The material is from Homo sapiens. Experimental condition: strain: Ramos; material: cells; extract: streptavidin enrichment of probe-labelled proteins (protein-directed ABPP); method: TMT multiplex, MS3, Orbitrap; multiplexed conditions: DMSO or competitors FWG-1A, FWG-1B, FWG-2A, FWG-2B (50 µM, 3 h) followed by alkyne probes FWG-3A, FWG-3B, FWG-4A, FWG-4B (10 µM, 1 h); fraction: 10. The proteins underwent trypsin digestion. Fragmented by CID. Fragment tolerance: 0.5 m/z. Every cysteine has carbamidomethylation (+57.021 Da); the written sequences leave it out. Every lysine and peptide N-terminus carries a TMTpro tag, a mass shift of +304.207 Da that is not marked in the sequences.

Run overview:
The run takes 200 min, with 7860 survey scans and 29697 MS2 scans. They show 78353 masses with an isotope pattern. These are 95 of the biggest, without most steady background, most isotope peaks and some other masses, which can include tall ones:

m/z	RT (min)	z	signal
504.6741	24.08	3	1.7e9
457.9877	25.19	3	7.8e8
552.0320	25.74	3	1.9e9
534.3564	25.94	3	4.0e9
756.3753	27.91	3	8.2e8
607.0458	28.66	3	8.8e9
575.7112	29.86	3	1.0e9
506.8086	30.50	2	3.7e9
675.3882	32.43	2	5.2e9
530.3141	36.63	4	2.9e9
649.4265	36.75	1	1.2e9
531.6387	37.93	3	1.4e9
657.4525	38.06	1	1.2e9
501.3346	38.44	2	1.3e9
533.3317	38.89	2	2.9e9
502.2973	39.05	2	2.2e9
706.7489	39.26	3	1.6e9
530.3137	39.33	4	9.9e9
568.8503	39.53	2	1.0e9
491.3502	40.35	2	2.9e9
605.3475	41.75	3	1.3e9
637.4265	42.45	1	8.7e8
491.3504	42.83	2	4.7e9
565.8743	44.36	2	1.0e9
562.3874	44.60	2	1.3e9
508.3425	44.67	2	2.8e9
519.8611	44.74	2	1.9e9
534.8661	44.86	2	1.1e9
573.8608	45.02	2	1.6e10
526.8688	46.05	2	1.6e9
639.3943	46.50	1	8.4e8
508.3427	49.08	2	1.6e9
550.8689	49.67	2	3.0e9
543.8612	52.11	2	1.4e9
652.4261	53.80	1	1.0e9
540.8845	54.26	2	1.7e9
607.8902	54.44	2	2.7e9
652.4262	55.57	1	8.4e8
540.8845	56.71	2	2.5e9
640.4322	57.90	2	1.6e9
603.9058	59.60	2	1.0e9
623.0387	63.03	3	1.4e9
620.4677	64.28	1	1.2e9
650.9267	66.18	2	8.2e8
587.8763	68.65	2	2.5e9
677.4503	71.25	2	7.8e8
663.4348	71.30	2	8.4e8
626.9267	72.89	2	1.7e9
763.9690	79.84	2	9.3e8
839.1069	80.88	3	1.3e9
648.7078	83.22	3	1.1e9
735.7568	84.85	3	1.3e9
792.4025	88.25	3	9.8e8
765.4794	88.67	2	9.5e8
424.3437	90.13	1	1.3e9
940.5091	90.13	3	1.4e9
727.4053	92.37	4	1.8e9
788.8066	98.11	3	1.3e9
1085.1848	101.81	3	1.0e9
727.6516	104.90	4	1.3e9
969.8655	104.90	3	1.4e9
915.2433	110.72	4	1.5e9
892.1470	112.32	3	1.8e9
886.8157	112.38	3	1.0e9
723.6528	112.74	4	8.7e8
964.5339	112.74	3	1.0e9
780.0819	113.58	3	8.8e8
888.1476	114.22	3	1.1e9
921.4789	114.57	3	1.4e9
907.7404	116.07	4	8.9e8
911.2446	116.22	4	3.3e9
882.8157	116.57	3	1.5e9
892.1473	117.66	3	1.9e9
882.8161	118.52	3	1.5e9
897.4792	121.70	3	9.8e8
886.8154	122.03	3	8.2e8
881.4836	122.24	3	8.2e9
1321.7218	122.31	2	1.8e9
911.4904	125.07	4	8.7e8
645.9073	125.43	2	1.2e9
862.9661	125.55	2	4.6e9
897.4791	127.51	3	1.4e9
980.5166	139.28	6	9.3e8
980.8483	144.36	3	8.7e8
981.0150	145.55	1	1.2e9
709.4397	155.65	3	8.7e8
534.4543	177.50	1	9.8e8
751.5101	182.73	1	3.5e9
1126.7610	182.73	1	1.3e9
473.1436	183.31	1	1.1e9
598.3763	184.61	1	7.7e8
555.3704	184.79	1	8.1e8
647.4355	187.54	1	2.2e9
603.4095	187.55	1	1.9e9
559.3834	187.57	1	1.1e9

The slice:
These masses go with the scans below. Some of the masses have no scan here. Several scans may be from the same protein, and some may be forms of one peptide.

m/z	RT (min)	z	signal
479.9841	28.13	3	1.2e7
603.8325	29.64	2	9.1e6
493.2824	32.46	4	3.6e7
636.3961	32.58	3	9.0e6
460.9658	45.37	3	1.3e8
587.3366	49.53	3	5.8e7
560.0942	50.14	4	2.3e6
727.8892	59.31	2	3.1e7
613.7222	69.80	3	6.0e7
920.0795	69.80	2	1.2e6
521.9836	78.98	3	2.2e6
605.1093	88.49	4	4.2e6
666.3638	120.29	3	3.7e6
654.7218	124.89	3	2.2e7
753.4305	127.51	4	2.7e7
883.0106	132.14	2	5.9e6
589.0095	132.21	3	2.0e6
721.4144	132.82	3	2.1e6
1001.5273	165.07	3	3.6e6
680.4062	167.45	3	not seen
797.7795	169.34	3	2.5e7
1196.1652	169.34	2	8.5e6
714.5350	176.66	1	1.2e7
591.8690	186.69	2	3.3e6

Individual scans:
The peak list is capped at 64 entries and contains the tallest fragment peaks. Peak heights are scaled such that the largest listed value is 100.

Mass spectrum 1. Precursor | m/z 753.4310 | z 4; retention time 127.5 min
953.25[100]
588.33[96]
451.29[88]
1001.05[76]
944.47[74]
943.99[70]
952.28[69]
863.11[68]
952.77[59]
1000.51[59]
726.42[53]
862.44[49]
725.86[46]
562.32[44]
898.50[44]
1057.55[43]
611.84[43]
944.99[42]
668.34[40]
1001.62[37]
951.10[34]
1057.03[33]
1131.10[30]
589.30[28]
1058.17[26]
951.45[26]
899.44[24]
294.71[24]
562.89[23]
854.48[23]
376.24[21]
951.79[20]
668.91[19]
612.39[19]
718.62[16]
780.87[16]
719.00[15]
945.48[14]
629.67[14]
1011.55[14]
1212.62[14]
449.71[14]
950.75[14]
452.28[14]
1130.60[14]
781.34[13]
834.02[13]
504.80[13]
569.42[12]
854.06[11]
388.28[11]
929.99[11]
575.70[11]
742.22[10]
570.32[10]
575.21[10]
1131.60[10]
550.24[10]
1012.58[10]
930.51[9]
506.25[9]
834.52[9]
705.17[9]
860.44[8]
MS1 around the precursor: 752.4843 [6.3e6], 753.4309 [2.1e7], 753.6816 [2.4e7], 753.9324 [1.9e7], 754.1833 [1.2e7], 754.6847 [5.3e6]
ID: ASIKDVLDSEGYLLFYHK
Chance of being right: 0.99
Ion assignments:
953.25[100] "n/a"
588.33[96] "y2"
451.29[88] "y1"
1001.05[76] "b13^2+"
944.47[74] "n/a"
943.99[70] "b12^2+"
952.28[69] "n/a"
863.11[68] "n/a"
952.77[59] "n/a"
1000.51[59] "n/a"
726.42[53] "n/a"
862.44[49] "b11^2+"
725.86[46] "b8^2+"
562.32[44] "b5^2+"
898.50[44] "y4"
1057.55[43] "b14^2+"
611.84[43] "b6^2+"
944.99[42] "n/a"
668.34[40] "b7^2+ or y14^3+"
1001.62[37] "n/a"
951.10[34] "n/a"
1057.03[33] "n/a"
1131.10[30] "b15^2+"
589.30[28] "y2 iso1"
1058.17[26] "n/a"
951.45[26] "n/a"
899.44[24] "y4 iso1"
294.71[24] "y2^2+"
562.89[23] "n/a"
854.48[23] "n/a"
376.24[21] "b1"
951.79[20] "n/a"
668.91[19] "n/a"
612.39[19] "n/a"
718.62[16] "n/a"
780.87[16] "y10^2+"
719.00[15] "n/a"
945.48[14] "n/a"
629.67[14] "n/a"
1011.55[14] "y5"
1212.62[14] "b16^2+"
449.71[14] "y4^2+"
950.75[14] "n/a"
452.28[14] "y1 iso1"
1130.60[14] "n/a"
781.34[13] "n/a"
834.02[13] "b10^2+"
504.80[13] "b4^2+"
569.42[12] "n/a"
854.06[11] "n/a"
388.28[11] "n/a"
929.99[11] "n/a"
575.70[11] "n/a"
742.22[10] "n/a"
570.32[10] "n/a"
575.21[10] "n/a"
1131.60[10] "n/a"
550.24[10] "n/a"
1012.58[10] "y5 iso1"
930.51[9] "n/a"
506.25[9] "y5^2+"
834.52[9] "n/a"
705.17[9] "n/a"
860.44[8] "n/a"

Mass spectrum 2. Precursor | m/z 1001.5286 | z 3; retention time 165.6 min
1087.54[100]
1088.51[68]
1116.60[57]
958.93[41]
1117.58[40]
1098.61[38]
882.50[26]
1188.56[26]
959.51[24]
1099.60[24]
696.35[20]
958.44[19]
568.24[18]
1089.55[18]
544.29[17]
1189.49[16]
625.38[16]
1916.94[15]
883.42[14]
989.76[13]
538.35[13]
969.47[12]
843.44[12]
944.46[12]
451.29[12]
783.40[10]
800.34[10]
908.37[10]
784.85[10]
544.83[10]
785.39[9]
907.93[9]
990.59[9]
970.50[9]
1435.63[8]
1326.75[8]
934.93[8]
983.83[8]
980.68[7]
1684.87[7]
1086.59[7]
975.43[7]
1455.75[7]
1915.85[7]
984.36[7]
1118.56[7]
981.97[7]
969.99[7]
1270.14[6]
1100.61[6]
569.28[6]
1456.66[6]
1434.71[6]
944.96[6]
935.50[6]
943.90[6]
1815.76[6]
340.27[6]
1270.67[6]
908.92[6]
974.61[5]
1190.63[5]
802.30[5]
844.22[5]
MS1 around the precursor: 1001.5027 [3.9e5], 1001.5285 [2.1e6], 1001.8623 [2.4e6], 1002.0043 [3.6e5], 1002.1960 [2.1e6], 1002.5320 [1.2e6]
ID: ITTYVSFPLELDMTPFM(ox)ASSK
Chance of being right: 0.99
Ion assignments:
1087.54[100] "y7"
1088.51[68] "y7 iso1"
1116.60[57] "b7"
958.93[41] "b14^2+"
1117.58[40] "b7 iso1"
1098.61[38] "b7-H2O"
882.50[26] "b5"
1188.56[26] "y8"
959.51[24] "n/a"
1099.60[24] "b7-H2O iso1"
696.35[20] "y4"
958.44[19] "n/a"
568.24[18] "n/a"
1089.55[18] "n/a"
544.29[17] "y7^2+"
1189.49[16] "y8 iso1"
625.38[16] "y3"
1916.94[15] "n/a"
883.42[14] "b5 iso1"
989.76[13] "n/a"
538.35[13] "y2"
969.47[12] "b6"
843.44[12] "y5"
944.46[12] "y14^2+"
451.29[12] "y1"
783.40[10] "b4"
800.34[10] "n/a"
908.37[10] "b13^2+"
784.85[10] "b11^2+"
544.83[10] "n/a"
785.39[9] "n/a"
907.93[9] "n/a"
990.59[9] "n/a"
970.50[9] "n/a"
1435.63[8] "n/a"
1326.75[8] "b9"
934.93[8] "y14-H2O^2+"
983.83[8] "n/a"
980.68[7] "n/a"
1684.87[7] "n/a"
1086.59[7] "n/a"
975.43[7] "n/a"
1455.75[7] "b10"
1915.85[7] "b14"
984.36[7] "n/a"
1118.56[7] "n/a"
981.97[7] "n/a"
969.99[7] "n/a"
1270.14[6] "n/a"
1100.61[6] "n/a"
569.28[6] "n/a"
1456.66[6] "b10 iso1"
1434.71[6] "y10"
944.96[6] "n/a"
935.50[6] "n/a"
943.90[6] "n/a"
1815.76[6] "n/a"
340.27[6] "n/a"
1270.67[6] "n/a"
908.92[6] "n/a"
974.61[5] "n/a"
1190.63[5] "n/a"
802.30[5] "n/a"
844.22[5] "n/a"

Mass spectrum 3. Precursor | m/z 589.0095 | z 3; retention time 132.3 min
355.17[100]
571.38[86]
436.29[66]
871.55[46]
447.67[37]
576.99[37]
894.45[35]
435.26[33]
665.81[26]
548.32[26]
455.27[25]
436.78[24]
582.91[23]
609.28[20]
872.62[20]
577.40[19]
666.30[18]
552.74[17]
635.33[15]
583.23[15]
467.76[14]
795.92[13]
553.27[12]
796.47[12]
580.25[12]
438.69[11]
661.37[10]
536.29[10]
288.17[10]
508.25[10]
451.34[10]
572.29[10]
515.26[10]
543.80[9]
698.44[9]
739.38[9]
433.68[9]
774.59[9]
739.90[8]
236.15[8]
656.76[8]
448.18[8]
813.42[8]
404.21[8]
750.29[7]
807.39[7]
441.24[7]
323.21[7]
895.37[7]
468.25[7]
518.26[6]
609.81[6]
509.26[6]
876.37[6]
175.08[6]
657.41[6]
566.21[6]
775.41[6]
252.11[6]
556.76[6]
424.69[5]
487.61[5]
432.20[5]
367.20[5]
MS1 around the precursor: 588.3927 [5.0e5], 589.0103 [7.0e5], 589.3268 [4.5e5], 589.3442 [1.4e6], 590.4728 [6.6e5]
ID: GSSVDGSPLLLFLR
Chance of being right: 0.99
Ion assignments:
355.17[100] "n/a"
571.38[86] "n/a"
436.29[66] "y7^2+"
871.55[46] "y7"
447.67[37] "b7^2+"
576.99[37] "n/a"
894.45[35] "b7"
435.26[33] "y3"
665.81[26] "b11^2+"
548.32[26] "y4"
455.27[25] "n/a"
436.78[24] "n/a"
582.91[23] "n/a"
609.28[20] "b10^2+"
872.62[20] "y7 iso1"
577.40[19] "n/a"
666.30[18] "n/a"
552.74[17] "b9^2+"
635.33[15] "b4"
583.23[15] "precursor-H2O^3+"
467.76[14] "n/a"
795.92[13] "b13^2+"
553.27[12] "n/a"
796.47[12] "n/a"
580.25[12] "n/a"
438.69[11] "b7-H2O^2+"
661.37[10] "y5"
536.29[10] "b3"
288.17[10] "y2"
508.25[10] "a3 or y9^2+"
451.34[10] "n/a"
572.29[10] "n/a"
515.26[10] "n/a"
543.80[9] "b9-H2O^2+"
698.44[9] "n/a"
739.38[9] "b12^2+"
433.68[9] "n/a"
774.59[9] "y6"
739.90[8] "n/a"
236.15[8] "n/a"
656.76[8] "n/a"
448.18[8] "n/a"
813.42[8] "n/a"
404.21[8] "n/a"
750.29[7] "b5"
807.39[7] "b6"
441.24[7] "n/a"
323.21[7] "n/a"
895.37[7] "b7 iso1"
468.25[7] "n/a"
518.26[6] "b3-H2O"
609.81[6] "n/a"
509.26[6] "n/a"
876.37[6] "b7-H2O"
175.08[6] "y1"
657.41[6] "n/a"
566.21[6] "n/a"
775.41[6] "n/a"
252.11[6] "n/a"
556.76[6] "y10-H2O^2+"
424.69[5] "n/a"
487.61[5] "n/a"
432.20[5] "n/a"
367.20[5] "n/a"

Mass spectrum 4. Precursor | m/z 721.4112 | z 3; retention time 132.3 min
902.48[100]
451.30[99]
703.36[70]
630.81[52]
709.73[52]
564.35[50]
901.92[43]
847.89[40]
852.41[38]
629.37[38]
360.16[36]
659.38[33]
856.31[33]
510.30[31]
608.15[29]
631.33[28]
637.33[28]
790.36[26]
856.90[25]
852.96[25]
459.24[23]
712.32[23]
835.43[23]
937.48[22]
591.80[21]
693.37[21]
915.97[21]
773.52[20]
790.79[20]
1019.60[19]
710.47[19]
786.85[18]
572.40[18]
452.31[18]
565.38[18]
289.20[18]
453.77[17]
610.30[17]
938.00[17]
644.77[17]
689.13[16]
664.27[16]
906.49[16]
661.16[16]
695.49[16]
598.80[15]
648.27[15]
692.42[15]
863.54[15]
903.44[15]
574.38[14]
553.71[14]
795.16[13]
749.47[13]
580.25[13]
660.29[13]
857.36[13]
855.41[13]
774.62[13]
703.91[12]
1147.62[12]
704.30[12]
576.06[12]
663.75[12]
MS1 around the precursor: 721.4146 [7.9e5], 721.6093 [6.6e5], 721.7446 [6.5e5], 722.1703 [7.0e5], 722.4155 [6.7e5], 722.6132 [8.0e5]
ID: LGGFGVAIQLGESGLVAGGR
Chance of being right: 0.99
Ion assignments:
902.48[100] "y10"
451.30[99] "n/a"
703.36[70] "n/a"
630.81[52] "b10^2+"
709.73[52] "n/a"
564.35[50] "n/a"
901.92[43] "b16^2+"
847.89[40] "n/a"
852.41[38] "b15^2+"
629.37[38] "y7"
360.16[36] "y4"
659.38[33] "b11^2+"
856.31[33] "n/a"
510.30[31] "b8^2+"
608.15[29] "n/a"
631.33[28] "n/a"
637.33[28] "n/a"
790.36[26] "n/a"
856.90[25] "n/a"
852.96[25] "n/a"
459.24[23] "y5"
712.32[23] "n/a"
835.43[23] "b6"
937.48[22] "b17^2+"
591.80[21] "n/a"
693.37[21] "n/a"
915.97[21] "n/a"
773.52[20] "n/a"
790.79[20] "n/a"
1019.60[19] "b8"
710.47[19] "n/a"
786.85[18] "n/a"
572.40[18] "y6 or y12^2+"
452.31[18] "n/a"
565.38[18] "n/a"
289.20[18] "y3"
453.77[17] "n/a"
610.30[17] "n/a"
938.00[17] "n/a"
644.77[17] "n/a"
689.13[16] "n/a"
664.27[16] "y14^2+"
906.49[16] "b7"
661.16[16] "n/a"
695.49[16] "n/a"
598.80[15] "n/a"
648.27[15] "n/a"
692.42[15] "n/a"
863.54[15] "n/a"
903.44[15] "y10 iso1"
574.38[14] "n/a"
553.71[14] "n/a"
795.16[13] "n/a"
749.47[13] "n/a"
580.25[13] "n/a"
660.29[13] "n/a"
857.36[13] "n/a"
855.41[13] "n/a"
774.62[13] "n/a"
703.91[12] "n/a"
1147.62[12] "b9"
704.30[12] "n/a"
576.06[12] "n/a"
663.75[12] "n/a"

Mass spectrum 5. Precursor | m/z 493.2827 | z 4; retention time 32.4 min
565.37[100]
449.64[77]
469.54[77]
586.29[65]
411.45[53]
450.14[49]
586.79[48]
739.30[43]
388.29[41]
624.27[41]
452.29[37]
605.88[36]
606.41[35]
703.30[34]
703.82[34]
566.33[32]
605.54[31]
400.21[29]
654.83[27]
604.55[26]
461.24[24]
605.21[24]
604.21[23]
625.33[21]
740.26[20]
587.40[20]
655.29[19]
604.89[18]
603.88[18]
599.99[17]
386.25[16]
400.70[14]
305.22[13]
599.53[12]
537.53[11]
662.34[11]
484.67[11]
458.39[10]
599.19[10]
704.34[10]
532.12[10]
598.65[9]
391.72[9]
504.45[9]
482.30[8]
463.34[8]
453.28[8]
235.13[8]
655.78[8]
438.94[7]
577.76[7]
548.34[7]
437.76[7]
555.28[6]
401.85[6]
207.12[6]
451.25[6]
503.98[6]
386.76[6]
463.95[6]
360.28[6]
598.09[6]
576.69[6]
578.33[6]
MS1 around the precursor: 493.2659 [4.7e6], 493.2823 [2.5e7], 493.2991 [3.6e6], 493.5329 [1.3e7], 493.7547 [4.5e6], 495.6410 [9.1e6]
ID: FIPHKDYTANR
Chance of being right: 0.99
Ion assignments:
565.37[100] "b2"
449.64[77] "b6^3+"
469.54[77] "y9^3+"
586.29[65] "y7^2+"
411.45[53] "b5^3+"
450.14[49] "n/a"
586.79[48] "n/a"
739.30[43] "y6"
388.29[41] "n/a"
624.27[41] "y5"
452.29[37] "b1"
605.88[36] "n/a"
606.41[35] "n/a"
703.30[34] "y9^2+"
703.82[34] "n/a"
566.33[32] "b2 iso1"
605.54[31] "n/a"
400.21[29] "b4^2+"
654.83[27] "y8^2+"
604.55[26] "n/a"
461.24[24] "y4"
605.21[24] "n/a"
604.21[23] "n/a"
625.33[21] "y5 iso1"
740.26[20] "y6 iso1"
587.40[20] "n/a"
655.29[19] "n/a"
604.89[18] "n/a"
603.88[18] "n/a"
599.99[17] "n/a"
386.25[16] "n/a"
400.70[14] "n/a"
305.22[13] "n/a"
599.53[12] "n/a"
537.53[11] "n/a"
662.34[11] "b3"
484.67[11] "n/a"
458.39[10] "n/a"
599.19[10] "n/a"
704.34[10] "n/a"
532.12[10] "n/a"
598.65[9] "n/a"
391.72[9] "n/a"
504.45[9] "n/a"
482.30[8] "n/a"
463.34[8] "n/a"
453.28[8] "b1 iso1"
235.13[8] "n/a"
655.78[8] "n/a"
438.94[7] "n/a"
577.76[7] "n/a"
548.34[7] "n/a"
437.76[7] "n/a"
555.28[6] "n/a"
401.85[6] "n/a"
207.12[6] "n/a"
451.25[6] "n/a"
503.98[6] "n/a"
386.76[6] "n/a"
463.95[6] "n/a"
360.28[6] "y3"
598.09[6] "n/a"
576.69[6] "n/a"
578.33[6] "n/a"

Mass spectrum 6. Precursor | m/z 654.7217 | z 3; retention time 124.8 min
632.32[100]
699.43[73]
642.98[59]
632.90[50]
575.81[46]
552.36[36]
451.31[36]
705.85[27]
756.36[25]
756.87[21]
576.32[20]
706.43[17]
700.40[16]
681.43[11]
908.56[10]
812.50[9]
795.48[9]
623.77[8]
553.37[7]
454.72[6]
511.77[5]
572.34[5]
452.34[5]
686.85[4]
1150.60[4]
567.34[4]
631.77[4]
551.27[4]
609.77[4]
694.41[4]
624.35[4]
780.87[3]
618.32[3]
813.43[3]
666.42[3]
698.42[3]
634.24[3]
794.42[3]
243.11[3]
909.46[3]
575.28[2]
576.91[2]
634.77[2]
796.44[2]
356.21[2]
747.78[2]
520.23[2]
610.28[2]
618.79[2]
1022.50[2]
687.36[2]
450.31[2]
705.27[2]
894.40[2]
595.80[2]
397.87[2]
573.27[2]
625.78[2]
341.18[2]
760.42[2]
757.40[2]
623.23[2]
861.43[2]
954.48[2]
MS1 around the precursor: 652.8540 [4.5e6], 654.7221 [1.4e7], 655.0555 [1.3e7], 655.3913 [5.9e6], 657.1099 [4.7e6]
ID: TFIEINQIFTK
Chance of being right: 0.99
Ion assignments:
632.32[100] "b8^2+"
699.43[73] "y3"
642.98[59] "n/a"
632.90[50] "n/a"
575.81[46] "b7^2+"
552.36[36] "y2"
451.31[36] "y1"
705.85[27] "b9^2+ or y9^2+"
756.36[25] "b10^2+"
756.87[21] "n/a"
576.32[20] "n/a"
706.43[17] "n/a"
700.40[16] "y3 iso1"
681.43[11] "y3-H2O"
908.56[10] "b5"
812.50[9] "y4"
795.48[9] "b4"
623.77[8] "n/a"
553.37[7] "n/a"
454.72[6] "b5^2+"
511.77[5] "b6^2+"
572.34[5] "n/a"
452.34[5] "y1 iso1"
686.85[4] "n/a"
1150.60[4] "b7"
567.34[4] "n/a"
631.77[4] "n/a"
551.27[4] "n/a"
609.77[4] "n/a"
694.41[4] "n/a"
624.35[4] "n/a"
780.87[3] "n/a"
618.32[3] "n/a"
813.43[3] "y4 iso1"
666.42[3] "b3"
698.42[3] "n/a"
634.24[3] "n/a"
794.42[3] "y4-H2O"
243.11[3] "n/a"
909.46[3] "b5 iso1"
575.28[2] "n/a"
576.91[2] "n/a"
634.77[2] "n/a"
796.44[2] "b4 iso1"
356.21[2] "n/a"
747.78[2] "n/a"
520.23[2] "n/a"
610.28[2] "n/a"
618.79[2] "n/a"
1022.50[2] "b6"
687.36[2] "n/a"
450.31[2] "n/a"
705.27[2] "n/a"
894.40[2] "n/a"
595.80[2] "n/a"
397.87[2] "n/a"
573.27[2] "n/a"
625.78[2] "n/a"
341.18[2] "n/a"
760.42[2] "n/a"
757.40[2] "n/a"
623.23[2] "n/a"
861.43[2] "n/a"
954.48[2] "n/a"

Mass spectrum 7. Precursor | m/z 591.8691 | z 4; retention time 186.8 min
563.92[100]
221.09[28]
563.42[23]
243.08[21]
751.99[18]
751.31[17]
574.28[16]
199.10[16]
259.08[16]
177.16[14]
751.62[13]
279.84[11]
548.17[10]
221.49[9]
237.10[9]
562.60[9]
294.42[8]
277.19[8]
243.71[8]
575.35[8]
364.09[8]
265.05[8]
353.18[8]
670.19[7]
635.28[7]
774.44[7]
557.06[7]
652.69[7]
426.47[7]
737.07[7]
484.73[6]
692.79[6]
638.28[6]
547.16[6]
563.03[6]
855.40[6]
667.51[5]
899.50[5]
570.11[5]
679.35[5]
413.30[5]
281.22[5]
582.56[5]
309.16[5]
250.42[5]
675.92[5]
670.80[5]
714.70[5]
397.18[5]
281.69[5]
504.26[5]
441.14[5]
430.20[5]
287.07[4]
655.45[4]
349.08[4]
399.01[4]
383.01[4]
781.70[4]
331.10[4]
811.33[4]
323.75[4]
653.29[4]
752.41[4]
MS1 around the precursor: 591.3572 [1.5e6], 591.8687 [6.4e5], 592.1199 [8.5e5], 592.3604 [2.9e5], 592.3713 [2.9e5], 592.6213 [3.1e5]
ID: unidentified

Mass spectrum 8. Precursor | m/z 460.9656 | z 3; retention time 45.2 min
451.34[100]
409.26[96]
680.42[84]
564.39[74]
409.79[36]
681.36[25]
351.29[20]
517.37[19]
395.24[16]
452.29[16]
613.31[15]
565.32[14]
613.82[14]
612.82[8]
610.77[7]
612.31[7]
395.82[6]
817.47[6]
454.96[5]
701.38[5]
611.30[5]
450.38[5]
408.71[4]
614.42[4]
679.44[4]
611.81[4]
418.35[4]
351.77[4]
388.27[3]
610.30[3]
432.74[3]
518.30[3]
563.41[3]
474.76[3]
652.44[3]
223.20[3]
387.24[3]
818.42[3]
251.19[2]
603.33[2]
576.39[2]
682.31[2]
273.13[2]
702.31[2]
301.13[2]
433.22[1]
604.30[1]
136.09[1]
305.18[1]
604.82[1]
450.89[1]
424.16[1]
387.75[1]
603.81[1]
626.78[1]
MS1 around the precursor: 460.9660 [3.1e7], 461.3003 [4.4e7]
ID: LAGRDLK
Chance of being right: 0.40
Ion assignments:
451.34[100] "y1"
409.26[96] "b5^2+"
680.42[84] "n/a"
564.39[74] "y2"
409.79[36] "n/a"
681.36[25] "n/a"
351.29[20] "n/a"
517.37[19] "n/a"
395.24[16] "n/a"
452.29[16] "y1 iso1"
613.31[15] "n/a"
565.32[14] "y2 iso1"
613.82[14] "n/a"
612.82[8] "n/a"
610.77[7] "n/a"
612.31[7] "n/a"
395.82[6] "n/a"
817.47[6] "b5"
454.96[5] "n/a"
701.38[5] "n/a"
611.30[5] "n/a"
450.38[5] "n/a"
408.71[4] "n/a"
614.42[4] "n/a"
679.44[4] "y3"
611.81[4] "n/a"
418.35[4] "n/a"
351.77[4] "b4^2+"
388.27[3] "n/a"
610.30[3] "n/a"
432.74[3] "n/a"
518.30[3] "n/a"
563.41[3] "n/a"
474.76[3] "n/a"
652.44[3] "n/a"
223.20[3] "n/a"
387.24[3] "n/a"
818.42[3] "b5 iso1"
251.19[2] "n/a"
603.33[2] "n/a"
576.39[2] "n/a"
682.31[2] "n/a"
273.13[2] "n/a"
702.31[2] "n/a"
301.13[2] "n/a"
433.22[1] "n/a"
604.30[1] "n/a"
136.09[1] "n/a"
305.18[1] "n/a"
604.82[1] "n/a"
450.89[1] "n/a"
424.16[1] "n/a"
387.75[1] "n/a"
603.81[1] "n/a"
626.78[1] "n/a"

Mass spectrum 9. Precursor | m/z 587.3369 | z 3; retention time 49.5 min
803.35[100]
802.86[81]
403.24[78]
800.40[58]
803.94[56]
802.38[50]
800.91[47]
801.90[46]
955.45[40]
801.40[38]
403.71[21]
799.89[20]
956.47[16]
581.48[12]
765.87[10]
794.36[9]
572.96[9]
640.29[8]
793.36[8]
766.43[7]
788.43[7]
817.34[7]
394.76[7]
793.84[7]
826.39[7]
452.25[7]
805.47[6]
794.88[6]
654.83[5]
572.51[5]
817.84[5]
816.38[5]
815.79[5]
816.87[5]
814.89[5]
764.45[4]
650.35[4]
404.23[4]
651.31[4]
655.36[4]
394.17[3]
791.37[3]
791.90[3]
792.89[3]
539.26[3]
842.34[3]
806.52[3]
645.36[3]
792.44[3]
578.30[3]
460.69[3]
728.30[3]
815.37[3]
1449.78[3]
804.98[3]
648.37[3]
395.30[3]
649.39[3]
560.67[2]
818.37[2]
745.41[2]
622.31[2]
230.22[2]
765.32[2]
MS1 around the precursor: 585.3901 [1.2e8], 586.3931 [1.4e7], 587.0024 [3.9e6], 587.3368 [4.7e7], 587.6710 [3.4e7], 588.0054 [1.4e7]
ID: FSTWEPTKR
Chance of being right: 0.99
Ion assignments:
803.35[100] "n/a"
802.86[81] "n/a"
403.24[78] "y4^2+"
800.40[58] "n/a"
803.94[56] "n/a"
802.38[50] "n/a"
800.91[47] "n/a"
801.90[46] "n/a"
955.45[40] "b5"
801.40[38] "n/a"
403.71[21] "n/a"
799.89[20] "n/a"
956.47[16] "b5 iso1"
581.48[12] "precursor-H2O^3+"
765.87[10] "n/a"
794.36[9] "n/a"
572.96[9] "n/a"
640.29[8] "b3"
793.36[8] "b8^2+"
766.43[7] "n/a"
788.43[7] "n/a"
817.34[7] "n/a"
394.76[7] "n/a"
793.84[7] "n/a"
826.39[7] "b4"
452.25[7] "b1"
805.47[6] "y4"
794.88[6] "n/a"
654.83[5] "y8^2+"
572.51[5] "n/a"
817.84[5] "n/a"
816.38[5] "n/a"
815.79[5] "n/a"
816.87[5] "n/a"
814.89[5] "n/a"
764.45[4] "n/a"
650.35[4] "n/a"
404.23[4] "n/a"
651.31[4] "n/a"
655.36[4] "n/a"
394.17[3] "n/a"
791.37[3] "n/a"
791.90[3] "n/a"
792.89[3] "n/a"
539.26[3] "b2"
842.34[3] "n/a"
806.52[3] "y4 iso1"
645.36[3] "n/a"
792.44[3] "n/a"
578.30[3] "n/a"
460.69[3] "n/a"
728.30[3] "n/a"
815.37[3] "n/a"
1449.78[3] "n/a"
804.98[3] "n/a"
648.37[3] "n/a"
395.30[3] "n/a"
649.39[3] "n/a"
560.67[2] "n/a"
818.37[2] "n/a"
745.41[2] "n/a"
622.31[2] "b3-H2O"
230.22[2] "n/a"
765.32[2] "n/a"

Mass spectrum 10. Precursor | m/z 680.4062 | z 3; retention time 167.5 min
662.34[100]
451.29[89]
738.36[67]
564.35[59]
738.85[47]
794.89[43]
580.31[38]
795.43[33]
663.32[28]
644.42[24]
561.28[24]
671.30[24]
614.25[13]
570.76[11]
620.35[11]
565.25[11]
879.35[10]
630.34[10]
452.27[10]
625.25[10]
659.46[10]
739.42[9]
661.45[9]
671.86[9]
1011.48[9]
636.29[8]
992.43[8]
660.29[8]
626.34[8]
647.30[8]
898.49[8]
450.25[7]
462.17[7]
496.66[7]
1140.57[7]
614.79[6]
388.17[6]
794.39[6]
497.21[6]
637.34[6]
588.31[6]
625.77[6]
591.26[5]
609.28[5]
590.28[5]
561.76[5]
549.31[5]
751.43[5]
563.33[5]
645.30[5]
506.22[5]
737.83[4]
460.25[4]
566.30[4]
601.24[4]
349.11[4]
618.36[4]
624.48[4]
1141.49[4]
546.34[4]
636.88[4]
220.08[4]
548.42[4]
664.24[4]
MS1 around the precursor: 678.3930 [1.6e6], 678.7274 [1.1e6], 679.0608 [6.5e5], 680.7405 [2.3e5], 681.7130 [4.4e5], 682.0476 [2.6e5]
ID: TFYYLEQLILK
Chance of being right: 0.99
Ion assignments:
662.34[100] "y8^2+"
451.29[89] "y1"
738.36[67] "b9^2+"
564.35[59] "y2"
738.85[47] "n/a"
794.89[43] "b10^2+"
580.31[38] "n/a"
795.43[33] "n/a"
663.32[28] "n/a"
644.42[24] "n/a"
561.28[24] "b6^2+"
671.30[24] "n/a"
614.25[13] "n/a"
570.76[11] "n/a"
620.35[11] "n/a"
565.25[11] "y2 iso1"
879.35[10] "b4"
630.34[10] "n/a"
452.27[10] "y1 iso1"
625.25[10] "b7^2+"
659.46[10] "y3-H2O"
739.42[9] "n/a"
661.45[9] "n/a"
671.86[9] "n/a"
1011.48[9] "n/a"
636.29[8] "n/a"
992.43[8] "b5"
660.29[8] "n/a"
626.34[8] "n/a"
647.30[8] "n/a"
898.49[8] "n/a"
450.25[7] "n/a"
462.17[7] "n/a"
496.66[7] "n/a"
1140.57[7] "n/a"
614.79[6] "n/a"
388.17[6] "n/a"
794.39[6] "n/a"
497.21[6] "n/a"
637.34[6] "n/a"
588.31[6] "n/a"
625.77[6] "n/a"
591.26[5] "n/a"
609.28[5] "n/a"
590.28[5] "n/a"
561.76[5] "n/a"
549.31[5] "n/a"
751.43[5] "n/a"
563.33[5] "n/a"
645.30[5] "n/a"
506.22[5] "n/a"
737.83[4] "n/a"
460.25[4] "n/a"
566.30[4] "n/a"
601.24[4] "n/a"
349.11[4] "n/a"
618.36[4] "n/a"
624.48[4] "n/a"
1141.49[4] "n/a"
546.34[4] "y2-H2O"
636.88[4] "n/a"
220.08[4] "n/a"
548.42[4] "n/a"
664.24[4] "n/a"

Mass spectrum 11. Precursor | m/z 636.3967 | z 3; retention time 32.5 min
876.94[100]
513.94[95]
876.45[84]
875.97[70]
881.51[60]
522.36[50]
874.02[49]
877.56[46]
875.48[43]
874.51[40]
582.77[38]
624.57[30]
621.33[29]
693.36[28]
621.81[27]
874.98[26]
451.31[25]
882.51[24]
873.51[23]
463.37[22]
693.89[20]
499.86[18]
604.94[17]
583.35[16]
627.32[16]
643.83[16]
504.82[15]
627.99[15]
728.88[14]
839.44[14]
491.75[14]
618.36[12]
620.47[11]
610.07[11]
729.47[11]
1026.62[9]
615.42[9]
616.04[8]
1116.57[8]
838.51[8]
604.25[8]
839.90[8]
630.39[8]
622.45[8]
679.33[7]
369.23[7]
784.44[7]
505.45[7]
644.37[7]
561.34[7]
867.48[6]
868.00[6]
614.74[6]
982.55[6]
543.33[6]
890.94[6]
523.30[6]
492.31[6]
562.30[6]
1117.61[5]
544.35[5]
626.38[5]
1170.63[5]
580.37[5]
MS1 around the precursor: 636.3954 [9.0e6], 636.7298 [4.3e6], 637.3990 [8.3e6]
ID: KTSTPYVAK
Chance of being right: 0.99
Ion assignments:
876.94[100] "n/a"
513.94[95] "b4^2+"
876.45[84] "n/a"
875.97[70] "n/a"
881.51[60] "y5"
522.36[50] "y2"
874.02[49] "n/a"
877.56[46] "n/a"
875.48[43] "n/a"
874.51[40] "n/a"
582.77[38] "n/a"
624.57[30] "n/a"
621.33[29] "y3"
693.36[28] "b7^2+"
621.81[27] "n/a"
874.98[26] "n/a"
451.31[25] "y1"
882.51[24] "y5 iso1"
873.51[23] "n/a"
463.37[22] "b3^2+"
693.89[20] "n/a"
499.86[18] "n/a"
604.94[17] "n/a"
583.35[16] "n/a"
627.32[16] "n/a"
643.83[16] "b6^2+"
504.82[15] "b4-H2O^2+"
627.99[15] "n/a"
728.88[14] "b8^2+"
839.44[14] "n/a"
491.75[14] "y6^2+"
618.36[12] "n/a"
620.47[11] "n/a"
610.07[11] "n/a"
729.47[11] "n/a"
1026.62[9] "b4"
615.42[9] "n/a"
616.04[8] "n/a"
1116.57[8] "n/a"
838.51[8] "b2"
604.25[8] "n/a"
839.90[8] "n/a"
630.39[8] "precursor-H2O^3+"
622.45[8] "n/a"
679.33[7] "n/a"
369.23[7] "b1^2+"
784.44[7] "y4"
505.45[7] "n/a"
644.37[7] "n/a"
561.34[7] "n/a"
867.48[6] "n/a"
868.00[6] "n/a"
614.74[6] "n/a"
982.55[6] "y6"
543.33[6] "n/a"
890.94[6] "n/a"
523.30[6] "y2 iso1"
492.31[6] "n/a"
562.30[6] "n/a"
1117.61[5] "n/a"
544.35[5] "n/a"
626.38[5] "n/a"
1170.63[5] "y8"
580.37[5] "n/a"

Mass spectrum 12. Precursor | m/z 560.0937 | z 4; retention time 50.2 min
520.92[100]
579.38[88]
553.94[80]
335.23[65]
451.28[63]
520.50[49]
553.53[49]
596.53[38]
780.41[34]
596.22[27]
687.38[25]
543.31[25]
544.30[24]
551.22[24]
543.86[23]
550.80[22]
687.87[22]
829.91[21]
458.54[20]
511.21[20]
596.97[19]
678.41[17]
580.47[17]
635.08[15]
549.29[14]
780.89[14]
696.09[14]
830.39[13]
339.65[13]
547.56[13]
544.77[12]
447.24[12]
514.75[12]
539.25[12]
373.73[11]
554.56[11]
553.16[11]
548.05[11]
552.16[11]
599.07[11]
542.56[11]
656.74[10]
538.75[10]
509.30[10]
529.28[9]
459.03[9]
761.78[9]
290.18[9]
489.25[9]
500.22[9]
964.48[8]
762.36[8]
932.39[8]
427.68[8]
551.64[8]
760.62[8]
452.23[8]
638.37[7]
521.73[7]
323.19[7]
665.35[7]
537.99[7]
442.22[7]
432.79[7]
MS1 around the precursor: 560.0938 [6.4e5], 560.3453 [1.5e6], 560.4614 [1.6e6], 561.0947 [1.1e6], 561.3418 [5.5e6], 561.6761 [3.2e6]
ID: KHTLGEVWVQK
Chance of being right: 0.75
Ion assignments:
520.92[100] "b8^3+"
579.38[88] "y2"
553.94[80] "b9^3+"
335.23[65] "n/a"
451.28[63] "y1"
520.50[49] "n/a"
553.53[49] "n/a"
596.53[38] "b10^3+"
780.41[34] "b8^2+"
596.22[27] "n/a"
687.38[25] "b7^2+"
543.31[25] "n/a"
544.30[24] "n/a"
551.22[24] "n/a"
543.86[23] "n/a"
550.80[22] "n/a"
687.87[22] "n/a"
829.91[21] "b9^2+"
458.54[20] "n/a"
511.21[20] "n/a"
596.97[19] "n/a"
678.41[17] "y3"
580.47[17] "y2 iso1"
635.08[15] "n/a"
549.29[14] "n/a"
780.89[14] "n/a"
696.09[14] "n/a"
830.39[13] "n/a"
339.65[13] "n/a"
547.56[13] "n/a"
544.77[12] "n/a"
447.24[12] "n/a"
514.75[12] "n/a"
539.25[12] "n/a"
373.73[11] "n/a"
554.56[11] "n/a"
553.16[11] "n/a"
548.05[11] "n/a"
552.16[11] "n/a"
599.07[11] "n/a"
542.56[11] "n/a"
656.74[10] "n/a"
538.75[10] "n/a"
509.30[10] "n/a"
529.28[9] "n/a"
459.03[9] "n/a"
761.78[9] "n/a"
290.18[9] "n/a"
489.25[9] "n/a"
500.22[9] "n/a"
964.48[8] "n/a"
762.36[8] "n/a"
932.39[8] "n/a"
427.68[8] "n/a"
551.64[8] "n/a"
760.62[8] "n/a"
452.23[8] "y1 iso1"
638.37[7] "b6^2+"
521.73[7] "n/a"
323.19[7] "n/a"
665.35[7] "n/a"
537.99[7] "y6-H2O^2+"
442.22[7] "n/a"
432.79[7] "y4^2+"

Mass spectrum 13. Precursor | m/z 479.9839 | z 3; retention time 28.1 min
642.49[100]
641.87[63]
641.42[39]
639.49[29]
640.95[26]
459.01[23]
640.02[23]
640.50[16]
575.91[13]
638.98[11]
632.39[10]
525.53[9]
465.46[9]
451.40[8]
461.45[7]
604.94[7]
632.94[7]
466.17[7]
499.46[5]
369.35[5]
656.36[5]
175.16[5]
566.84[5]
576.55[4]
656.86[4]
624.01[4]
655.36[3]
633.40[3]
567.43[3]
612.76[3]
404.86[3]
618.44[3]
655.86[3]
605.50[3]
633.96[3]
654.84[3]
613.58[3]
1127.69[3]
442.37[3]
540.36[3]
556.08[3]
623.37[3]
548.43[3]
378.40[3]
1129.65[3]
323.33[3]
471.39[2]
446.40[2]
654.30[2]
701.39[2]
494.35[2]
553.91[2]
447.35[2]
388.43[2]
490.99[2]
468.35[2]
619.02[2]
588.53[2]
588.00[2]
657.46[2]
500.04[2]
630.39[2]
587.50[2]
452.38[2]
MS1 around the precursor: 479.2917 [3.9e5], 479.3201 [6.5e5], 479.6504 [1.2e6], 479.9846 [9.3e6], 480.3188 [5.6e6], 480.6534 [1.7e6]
ID: KALQTLR
Chance of being right: 0.90
Ion assignments:
642.49[100] "n/a"
641.87[63] "n/a"
641.42[39] "n/a"
639.49[29] "n/a"
640.95[26] "n/a"
459.01[23] "n/a"
640.02[23] "n/a"
640.50[16] "n/a"
575.91[13] "b5^2+"
638.98[11] "n/a"
632.39[10] "b6^2+"
525.53[9] "b4^2+"
465.46[9] "n/a"
451.40[8] "n/a"
461.45[7] "n/a"
604.94[7] "n/a"
632.94[7] "n/a"
466.17[7] "n/a"
499.46[5] "n/a"
369.35[5] "n/a"
656.36[5] "n/a"
175.16[5] "y1"
566.84[5] "n/a"
576.55[4] "n/a"
656.86[4] "n/a"
624.01[4] "n/a"
655.36[3] "n/a"
633.40[3] "n/a"
567.43[3] "n/a"
612.76[3] "n/a"
404.86[3] "n/a"
618.44[3] "n/a"
655.86[3] "n/a"
605.50[3] "n/a"
633.96[3] "n/a"
654.84[3] "n/a"
613.58[3] "n/a"
1127.69[3] "n/a"
442.37[3] "n/a"
540.36[3] "n/a"
556.08[3] "n/a"
623.37[3] "n/a"
548.43[3] "n/a"
378.40[3] "n/a"
1129.65[3] "n/a"
323.33[3] "n/a"
471.39[2] "n/a"
446.40[2] "n/a"
654.30[2] "n/a"
701.39[2] "y6"
494.35[2] "n/a"
553.91[2] "n/a"
447.35[2] "n/a"
388.43[2] "n/a"
490.99[2] "n/a"
468.35[2] "n/a"
619.02[2] "n/a"
588.53[2] "n/a"
588.00[2] "n/a"
657.46[2] "n/a"
500.04[2] "n/a"
630.39[2] "y5"
587.50[2] "n/a"
452.38[2] "n/a"

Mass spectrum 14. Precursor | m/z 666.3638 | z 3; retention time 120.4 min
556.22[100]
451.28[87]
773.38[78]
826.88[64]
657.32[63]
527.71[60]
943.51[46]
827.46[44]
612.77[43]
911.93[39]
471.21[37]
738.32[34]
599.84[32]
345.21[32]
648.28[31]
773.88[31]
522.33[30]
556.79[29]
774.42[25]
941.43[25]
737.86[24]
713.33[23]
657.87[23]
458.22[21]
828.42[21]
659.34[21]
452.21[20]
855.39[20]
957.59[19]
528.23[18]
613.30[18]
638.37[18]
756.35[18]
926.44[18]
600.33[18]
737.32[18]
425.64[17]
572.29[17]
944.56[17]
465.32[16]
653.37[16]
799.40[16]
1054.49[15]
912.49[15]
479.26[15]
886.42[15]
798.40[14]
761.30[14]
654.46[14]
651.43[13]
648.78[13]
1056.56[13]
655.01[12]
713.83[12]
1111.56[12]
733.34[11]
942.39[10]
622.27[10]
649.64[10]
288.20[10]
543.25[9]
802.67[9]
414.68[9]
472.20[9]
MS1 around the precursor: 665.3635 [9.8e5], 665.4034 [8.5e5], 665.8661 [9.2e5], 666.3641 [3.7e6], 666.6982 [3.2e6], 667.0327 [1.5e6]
ID: SFECLLGLNSNIGIR
Chance of being right: 0.99
Ion assignments:
556.22[100] "b7^2+"
451.28[87] "n/a"
773.38[78] "y7"
826.88[64] "b12^2+"
657.32[63] "n/a"
527.71[60] "n/a"
943.51[46] "y9"
827.46[44] "n/a"
612.77[43] "b8^2+"
911.93[39] "b14^2+"
471.21[37] "n/a"
738.32[34] "n/a"
599.84[32] "n/a"
345.21[32] "y3"
648.28[31] "n/a"
773.88[31] "n/a"
522.33[30] "n/a"
556.79[29] "n/a"
774.42[25] "n/a"
941.43[25] "b5"
737.86[24] "n/a"
713.33[23] "b10^2+"
657.87[23] "n/a"
458.22[21] "y4"
828.42[21] "n/a"
659.34[21] "y6"
452.21[20] "n/a"
855.39[20] "b13^2+"
957.59[19] "n/a"
528.23[18] "n/a"
613.30[18] "n/a"
638.37[18] "n/a"
756.35[18] "y7-NH3"
926.44[18] "y9-NH3"
600.33[18] "n/a"
737.32[18] "n/a"
425.64[17] "n/a"
572.29[17] "y5"
944.56[17] "y9 iso1"
465.32[16] "n/a"
653.37[16] "n/a"
799.40[16] "n/a"
1054.49[15] "b6"
912.49[15] "n/a"
479.26[15] "n/a"
886.42[15] "y8"
798.40[14] "n/a"
761.30[14] "n/a"
654.46[14] "n/a"
651.43[13] "n/a"
648.78[13] "n/a"
1056.56[13] "y10"
655.01[12] "n/a"
713.83[12] "n/a"
1111.56[12] "b7"
733.34[11] "n/a"
942.39[10] "b5 iso1"
622.27[10] "n/a"
649.64[10] "n/a"
288.20[10] "y2"
543.25[9] "n/a"
802.67[9] "n/a"
414.68[9] "n/a"
472.20[9] "n/a"

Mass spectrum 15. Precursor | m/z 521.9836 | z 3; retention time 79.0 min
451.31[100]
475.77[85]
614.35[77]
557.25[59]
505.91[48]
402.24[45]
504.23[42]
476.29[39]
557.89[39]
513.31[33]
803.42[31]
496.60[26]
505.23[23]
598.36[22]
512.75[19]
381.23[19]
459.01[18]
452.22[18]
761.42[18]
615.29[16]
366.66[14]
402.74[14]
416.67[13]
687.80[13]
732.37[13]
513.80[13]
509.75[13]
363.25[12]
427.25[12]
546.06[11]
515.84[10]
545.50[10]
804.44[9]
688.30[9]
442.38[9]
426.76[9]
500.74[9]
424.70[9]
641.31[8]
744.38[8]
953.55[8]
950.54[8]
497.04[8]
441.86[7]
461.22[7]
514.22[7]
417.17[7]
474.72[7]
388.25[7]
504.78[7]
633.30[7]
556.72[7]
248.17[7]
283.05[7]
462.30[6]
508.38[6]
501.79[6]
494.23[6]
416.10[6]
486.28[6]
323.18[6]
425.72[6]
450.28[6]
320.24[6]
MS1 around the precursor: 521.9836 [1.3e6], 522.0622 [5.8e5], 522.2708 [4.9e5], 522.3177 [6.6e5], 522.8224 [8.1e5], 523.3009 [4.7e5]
ID: QSLVAFYK
Chance of being right: 0.99
Ion assignments:
451.31[100] "y1"
475.77[85] "b6^2+"
614.35[77] "y2"
557.25[59] "b7^2+"
505.91[48] "n/a"
402.24[45] "b5^2+"
504.23[42] "n/a"
476.29[39] "n/a"
557.89[39] "n/a"
513.31[33] "n/a"
803.42[31] "b5"
496.60[26] "n/a"
505.23[23] "n/a"
598.36[22] "n/a"
512.75[19] "n/a"
381.23[19] "y3^2+"
459.01[18] "n/a"
452.22[18] "y1 iso1"
761.42[18] "y3"
615.29[16] "y2 iso1"
366.66[14] "b4^2+"
402.74[14] "n/a"
416.67[13] "y4^2+"
687.80[13] "n/a"
732.37[13] "b4"
513.80[13] "n/a"
509.75[13] "n/a"
363.25[12] "n/a"
427.25[12] "n/a"
546.06[11] "n/a"
515.84[10] "n/a"
545.50[10] "n/a"
804.44[9] "b5 iso1"
688.30[9] "n/a"
442.38[9] "n/a"
426.76[9] "n/a"
500.74[9] "n/a"
424.70[9] "n/a"
641.31[8] "n/a"
744.38[8] "y3-NH3"
953.55[8] "n/a"
950.54[8] "b6"
497.04[8] "n/a"
441.86[7] "n/a"
461.22[7] "n/a"
514.22[7] "n/a"
417.17[7] "n/a"
474.72[7] "n/a"
388.25[7] "n/a"
504.78[7] "n/a"
633.30[7] "b3"
556.72[7] "n/a"
248.17[7] "n/a"
283.05[7] "n/a"
462.30[6] "n/a"
508.38[6] "n/a"
501.79[6] "n/a"
494.23[6] "n/a"
416.10[6] "n/a"
486.28[6] "n/a"
323.18[6] "n/a"
425.72[6] "n/a"
450.28[6] "n/a"
320.24[6] "n/a"

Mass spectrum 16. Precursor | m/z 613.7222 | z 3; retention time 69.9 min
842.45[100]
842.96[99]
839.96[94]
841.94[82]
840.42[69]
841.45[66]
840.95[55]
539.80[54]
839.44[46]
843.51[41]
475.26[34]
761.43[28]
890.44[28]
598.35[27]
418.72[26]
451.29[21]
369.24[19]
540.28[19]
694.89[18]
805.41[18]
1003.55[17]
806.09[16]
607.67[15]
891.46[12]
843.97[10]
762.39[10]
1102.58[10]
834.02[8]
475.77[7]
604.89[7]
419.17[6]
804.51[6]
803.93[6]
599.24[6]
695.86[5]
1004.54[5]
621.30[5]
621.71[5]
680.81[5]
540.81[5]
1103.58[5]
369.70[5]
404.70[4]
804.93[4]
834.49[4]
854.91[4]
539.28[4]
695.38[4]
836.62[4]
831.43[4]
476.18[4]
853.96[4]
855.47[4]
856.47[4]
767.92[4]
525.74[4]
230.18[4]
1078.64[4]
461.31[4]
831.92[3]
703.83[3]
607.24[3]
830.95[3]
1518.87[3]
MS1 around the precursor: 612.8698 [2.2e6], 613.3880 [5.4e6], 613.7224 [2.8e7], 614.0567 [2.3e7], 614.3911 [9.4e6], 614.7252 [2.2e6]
ID: KVIEYFK
Chance of being right: 0.99
Ion assignments:
842.45[100] "n/a"
842.96[99] "n/a"
839.96[94] "n/a"
841.94[82] "n/a"
840.42[69] "n/a"
841.45[66] "n/a"
840.95[55] "n/a"
539.80[54] "b4^2+"
839.44[46] "n/a"
843.51[41] "n/a"
475.26[34] "b3^2+"
761.43[28] "y3"
890.44[28] "y4"
598.35[27] "y2"
418.72[26] "b2^2+"
451.29[21] "y1"
369.24[19] "b1^2+"
540.28[19] "n/a"
694.89[18] "b6^2+"
805.41[18] "n/a"
1003.55[17] "y5"
806.09[16] "n/a"
607.67[15] "precursor-H2O^3+"
891.46[12] "y4 iso1"
843.97[10] "n/a"
762.39[10] "y3 iso1"
1102.58[10] "y6"
834.02[8] "n/a"
475.77[7] "n/a"
604.89[7] "n/a"
419.17[6] "n/a"
804.51[6] "n/a"
803.93[6] "n/a"
599.24[6] "y2 iso1"
695.86[5] "n/a"
1004.54[5] "y5 iso1"
621.30[5] "b5^2+"
621.71[5] "n/a"
680.81[5] "n/a"
540.81[5] "n/a"
1103.58[5] "y6 iso1"
369.70[5] "n/a"
404.70[4] "n/a"
804.93[4] "n/a"
834.49[4] "n/a"
854.91[4] "n/a"
539.28[4] "n/a"
695.38[4] "n/a"
836.62[4] "b2"
831.43[4] "n/a"
476.18[4] "n/a"
853.96[4] "n/a"
855.47[4] "n/a"
856.47[4] "n/a"
767.92[4] "n/a"
525.74[4] "n/a"
230.18[4] "n/a"
1078.64[4] "b4"
461.31[4] "n/a"
831.92[3] "n/a"
703.83[3] "n/a"
607.24[3] "n/a"
830.95[3] "n/a"
1518.87[3] "n/a"

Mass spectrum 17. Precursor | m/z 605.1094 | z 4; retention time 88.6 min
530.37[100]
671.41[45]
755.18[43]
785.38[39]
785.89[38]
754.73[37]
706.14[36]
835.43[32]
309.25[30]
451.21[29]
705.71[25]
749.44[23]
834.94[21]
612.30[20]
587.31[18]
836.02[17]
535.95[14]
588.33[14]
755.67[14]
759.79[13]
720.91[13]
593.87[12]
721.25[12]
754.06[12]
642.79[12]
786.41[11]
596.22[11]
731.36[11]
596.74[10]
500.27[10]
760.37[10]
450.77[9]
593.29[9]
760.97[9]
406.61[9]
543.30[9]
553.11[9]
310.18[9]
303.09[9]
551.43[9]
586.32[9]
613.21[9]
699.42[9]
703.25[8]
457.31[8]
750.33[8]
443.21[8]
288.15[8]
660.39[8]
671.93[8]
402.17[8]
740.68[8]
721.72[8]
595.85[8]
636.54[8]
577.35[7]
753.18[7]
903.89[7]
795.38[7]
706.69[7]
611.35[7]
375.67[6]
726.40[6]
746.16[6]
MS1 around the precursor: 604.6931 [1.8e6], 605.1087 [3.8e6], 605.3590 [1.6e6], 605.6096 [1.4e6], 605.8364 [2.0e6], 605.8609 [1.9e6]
ID: KYVATLGVEVHPLVFH
Chance of being right: 0.99
Ion assignments:
530.37[100] "n/a"
671.41[45] "b7^2+"
755.18[43] "b15^3+"
785.38[39] "b9^2+"
785.89[38] "n/a"
754.73[37] "n/a"
706.14[36] "b14^3+"
835.43[32] "b10^2+"
309.25[30] "n/a"
451.21[29] "n/a"
705.71[25] "n/a"
749.44[23] "y6"
834.94[21] "n/a"
612.30[20] "y5"
587.31[18] "n/a"
836.02[17] "n/a"
535.95[14] "b4^2+"
588.33[14] "n/a"
755.67[14] "n/a"
759.79[13] "y14^2+"
720.91[13] "b8^2+"
593.87[12] "n/a"
721.25[12] "n/a"
754.06[12] "n/a"
642.79[12] "n/a"
786.41[11] "n/a"
596.22[11] "n/a"
731.36[11] "y6-H2O"
596.74[10] "n/a"
500.27[10] "n/a"
760.37[10] "n/a"
450.77[9] "b2^2+"
593.29[9] "n/a"
760.97[9] "n/a"
406.61[9] "n/a"
543.30[9] "n/a"
553.11[9] "n/a"
310.18[9] "n/a"
303.09[9] "y2"
551.43[9] "n/a"
586.32[9] "n/a"
613.21[9] "y5 iso1"
699.42[9] "n/a"
703.25[8] "n/a"
457.31[8] "n/a"
750.33[8] "y6 iso1"
443.21[8] "n/a"
288.15[8] "n/a"
660.39[8] "n/a"
671.93[8] "n/a"
402.17[8] "y3"
740.68[8] "n/a"
721.72[8] "n/a"
595.85[8] "n/a"
636.54[8] "n/a"
577.35[7] "n/a"
753.18[7] "n/a"
903.89[7] "n/a"
795.38[7] "n/a"
706.69[7] "n/a"
611.35[7] "n/a"
375.67[6] "n/a"
726.40[6] "n/a"
746.16[6] "n/a"

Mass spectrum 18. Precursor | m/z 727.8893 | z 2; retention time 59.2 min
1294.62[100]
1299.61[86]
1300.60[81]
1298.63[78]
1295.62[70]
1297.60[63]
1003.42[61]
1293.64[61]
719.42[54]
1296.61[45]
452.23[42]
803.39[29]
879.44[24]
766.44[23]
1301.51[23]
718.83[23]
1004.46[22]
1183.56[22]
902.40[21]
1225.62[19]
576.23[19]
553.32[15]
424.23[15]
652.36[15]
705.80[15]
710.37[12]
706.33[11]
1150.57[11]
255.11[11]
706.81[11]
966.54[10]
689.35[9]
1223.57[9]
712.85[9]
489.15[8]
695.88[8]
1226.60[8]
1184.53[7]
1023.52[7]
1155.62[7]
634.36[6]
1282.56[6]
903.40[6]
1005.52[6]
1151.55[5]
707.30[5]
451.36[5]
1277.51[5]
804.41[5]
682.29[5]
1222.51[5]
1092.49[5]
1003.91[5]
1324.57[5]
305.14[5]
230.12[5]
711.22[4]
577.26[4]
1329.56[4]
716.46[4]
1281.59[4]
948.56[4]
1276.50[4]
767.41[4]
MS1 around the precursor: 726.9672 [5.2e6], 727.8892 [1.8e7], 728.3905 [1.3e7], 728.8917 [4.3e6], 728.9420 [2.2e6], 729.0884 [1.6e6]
ID: FTVNLSGCPR
Chance of being right: 0.99
Ion assignments:
1294.62[100] "n/a"
1299.61[86] "n/a"
1300.60[81] "n/a"
1298.63[78] "n/a"
1295.62[70] "n/a"
1297.60[63] "n/a"
1003.42[61] "y9"
1293.64[61] "n/a"
719.42[54] "n/a"
1296.61[45] "n/a"
452.23[42] "b1"
803.39[29] "y7"
879.44[24] "b5"
766.44[23] "b4"
1301.51[23] "n/a"
718.83[23] "precursor-H2O^2+"
1004.46[22] "n/a"
1183.56[22] "b8"
902.40[21] "y8"
1225.62[19] "n/a"
576.23[19] "y5"
553.32[15] "b2"
424.23[15] "a1"
652.36[15] "b3"
705.80[15] "n/a"
710.37[12] "n/a"
706.33[11] "n/a"
1150.57[11] "n/a"
255.11[11] "y2-NH3"
706.81[11] "n/a"
966.54[10] "b6"
689.35[9] "y6"
1223.57[9] "n/a"
712.85[9] "n/a"
489.15[8] "y4"
695.88[8] "n/a"
1226.60[8] "n/a"
1184.53[7] "b8 iso1"
1023.52[7] "b7"
1155.62[7] "a8"
634.36[6] "b3-H2O"
1282.56[6] "n/a"
903.40[6] "y8 iso1"
1005.52[6] "n/a"
1151.55[5] "n/a"
707.30[5] "n/a"
451.36[5] "n/a"
1277.51[5] "n/a"
804.41[5] "y7 iso1"
682.29[5] "n/a"
1222.51[5] "n/a"
1092.49[5] "n/a"
1003.91[5] "n/a"
1324.57[5] "n/a"
305.14[5] "n/a"
230.12[5] "n/a"
711.22[4] "n/a"
577.26[4] "y5 iso1"
1329.56[4] "n/a"
716.46[4] "n/a"
1281.59[4] "n/a"
948.56[4] "b6-H2O"
1276.50[4] "n/a"
767.41[4] "b4 iso1"

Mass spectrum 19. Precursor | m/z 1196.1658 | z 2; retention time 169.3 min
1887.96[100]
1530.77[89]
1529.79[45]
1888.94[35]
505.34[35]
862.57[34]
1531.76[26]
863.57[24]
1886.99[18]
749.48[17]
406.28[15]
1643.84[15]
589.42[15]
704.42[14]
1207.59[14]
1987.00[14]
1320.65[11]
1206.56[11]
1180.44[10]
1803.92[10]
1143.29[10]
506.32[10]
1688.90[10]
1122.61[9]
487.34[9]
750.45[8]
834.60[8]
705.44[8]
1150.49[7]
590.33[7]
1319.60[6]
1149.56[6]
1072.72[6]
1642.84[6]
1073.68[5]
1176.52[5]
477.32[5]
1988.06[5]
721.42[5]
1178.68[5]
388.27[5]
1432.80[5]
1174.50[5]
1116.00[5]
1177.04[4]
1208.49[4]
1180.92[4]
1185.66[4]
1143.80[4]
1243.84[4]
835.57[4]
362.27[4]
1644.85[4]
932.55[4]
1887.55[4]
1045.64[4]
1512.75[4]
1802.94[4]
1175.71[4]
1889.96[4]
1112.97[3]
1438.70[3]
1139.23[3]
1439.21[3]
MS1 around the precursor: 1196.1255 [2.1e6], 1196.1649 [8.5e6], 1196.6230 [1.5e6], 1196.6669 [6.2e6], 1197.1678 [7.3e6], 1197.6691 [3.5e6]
ID: TVPFLPLLGGCIDDTILSR
Chance of being right: 0.99
Ion assignments:
1887.96[100] "n/a"
1530.77[89] "n/a"
1529.79[45] "y14"
1888.94[35] "n/a"
505.34[35] "b2"
862.57[34] "b5"
1531.76[26] "n/a"
863.57[24] "b5 iso1"
1886.99[18] "y17"
749.48[17] "b4"
406.28[15] "b1"
1643.84[15] "n/a"
589.42[15] "y5"
704.42[14] "y6"
1207.59[14] "n/a"
1987.00[14] "n/a"
1320.65[11] "n/a"
1206.56[11] "y11"
1180.44[10] "n/a"
1803.92[10] "n/a"
1143.29[10] "n/a"
506.32[10] "b2 iso1"
1688.90[10] "n/a"
1122.61[9] "n/a"
487.34[9] "b2-H2O"
750.45[8] "b4 iso1"
834.60[8] "a5"
705.44[8] "y6 iso1"
1150.49[7] "n/a"
590.33[7] "y5 iso1"
1319.60[6] "y12"
1149.56[6] "y10"
1072.72[6] "b7"
1642.84[6] "y15"
1073.68[5] "b7 iso1"
1176.52[5] "n/a"
477.32[5] "a2"
1988.06[5] "n/a"
721.42[5] "a4"
1178.68[5] "n/a"
388.27[5] "n/a"
1432.80[5] "y13"
1174.50[5] "n/a"
1116.00[5] "n/a"
1177.04[4] "n/a"
1208.49[4] "n/a"
1180.92[4] "n/a"
1185.66[4] "b8"
1143.80[4] "n/a"
1243.84[4] "n/a"
835.57[4] "n/a"
362.27[4] "n/a"
1644.85[4] "n/a"
932.55[4] "y8"
1887.55[4] "n/a"
1045.64[4] "n/a"
1512.75[4] "y14-NH3"
1802.94[4] "b14"
1175.71[4] "n/a"
1889.96[4] "n/a"
1112.97[3] "n/a"
1438.70[3] "n/a"
1139.23[3] "n/a"
1439.21[3] "n/a"

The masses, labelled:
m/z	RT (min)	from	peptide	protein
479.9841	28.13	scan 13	KALQTLR	SLC2A5
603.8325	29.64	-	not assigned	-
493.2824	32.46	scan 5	FIPHKDYTANR	MCMBP
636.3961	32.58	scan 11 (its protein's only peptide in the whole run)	KTSTPYVAK	BAHD1 (rests on one peptide)
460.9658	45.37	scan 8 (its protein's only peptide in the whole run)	LAGRDLK (only a guess)	RTN4R, if the peptide is right (rests on one peptide)
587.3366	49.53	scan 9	FSTWEPTKR	USP22
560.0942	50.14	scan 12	KHTLGEVWVQK (uncertain)	NMD3, if the peptide is right
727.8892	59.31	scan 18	FTVNLSGCPR	MCMBP
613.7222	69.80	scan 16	KVIEYFK	MCMBP
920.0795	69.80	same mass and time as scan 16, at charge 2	KVIEYFK	MCMBP
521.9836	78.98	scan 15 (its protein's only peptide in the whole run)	QSLVAFYK	URB2 (rests on one peptide)
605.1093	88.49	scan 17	KYVATLGVEVHPLVFH	RAN
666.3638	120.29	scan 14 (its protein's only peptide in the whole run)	SFECLLGLNSNIGIR	ORC6 (rests on one peptide)
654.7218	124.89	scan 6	TFIEINQIFTK	SLC2A5
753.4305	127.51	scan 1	ASIKDVLDSEGYLLFYHK	USP22 (or a close relative)
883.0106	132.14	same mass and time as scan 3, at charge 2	GSSVDGSPLLLFLR	NOP9
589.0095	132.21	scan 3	GSSVDGSPLLLFLR	NOP9
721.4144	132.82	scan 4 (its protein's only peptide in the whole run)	LGGFGVAIQLGESGLVAGGR	CASK (rests on one peptide)
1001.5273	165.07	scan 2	ITTYVSFPLELDMTPFM(ox)ASSK	USP22
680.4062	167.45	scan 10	TFYYLEQLILK	NMD3
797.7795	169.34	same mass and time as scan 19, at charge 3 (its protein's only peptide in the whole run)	TVPFLPLLGGCIDDTILSR	MRPL10 (rests on one peptide)
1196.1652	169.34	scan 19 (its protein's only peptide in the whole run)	TVPFLPLLGGCIDDTILSR	MRPL10 (rests on one peptide)
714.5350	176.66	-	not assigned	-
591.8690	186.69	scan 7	not assigned	-

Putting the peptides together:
- Scans 1, 2 and 9: 3 peptides of Ubiquitin carboxyl-terminal hydrolase 22 (USP22, Q9UPT9). These scans cover residues 145-153, 422-442 and 502-519 of its 525 residues. 1 of the peptides could also come from a close relative.
- Scans 5, 16 and 18: 3 peptides of Mini-chromosome maintenance complex-binding protein (MCMBP, Q9BTE3). These scans cover residues 31-37, 389-398 and 432-442 of its 642 residues.
- Scans 6 and 13: 2 peptides of Solute carrier family 2, facilitated glucose transporter member 5 (SLC2A5, P22732). These scans cover residues 232-238 and 467-477 of its 501 residues.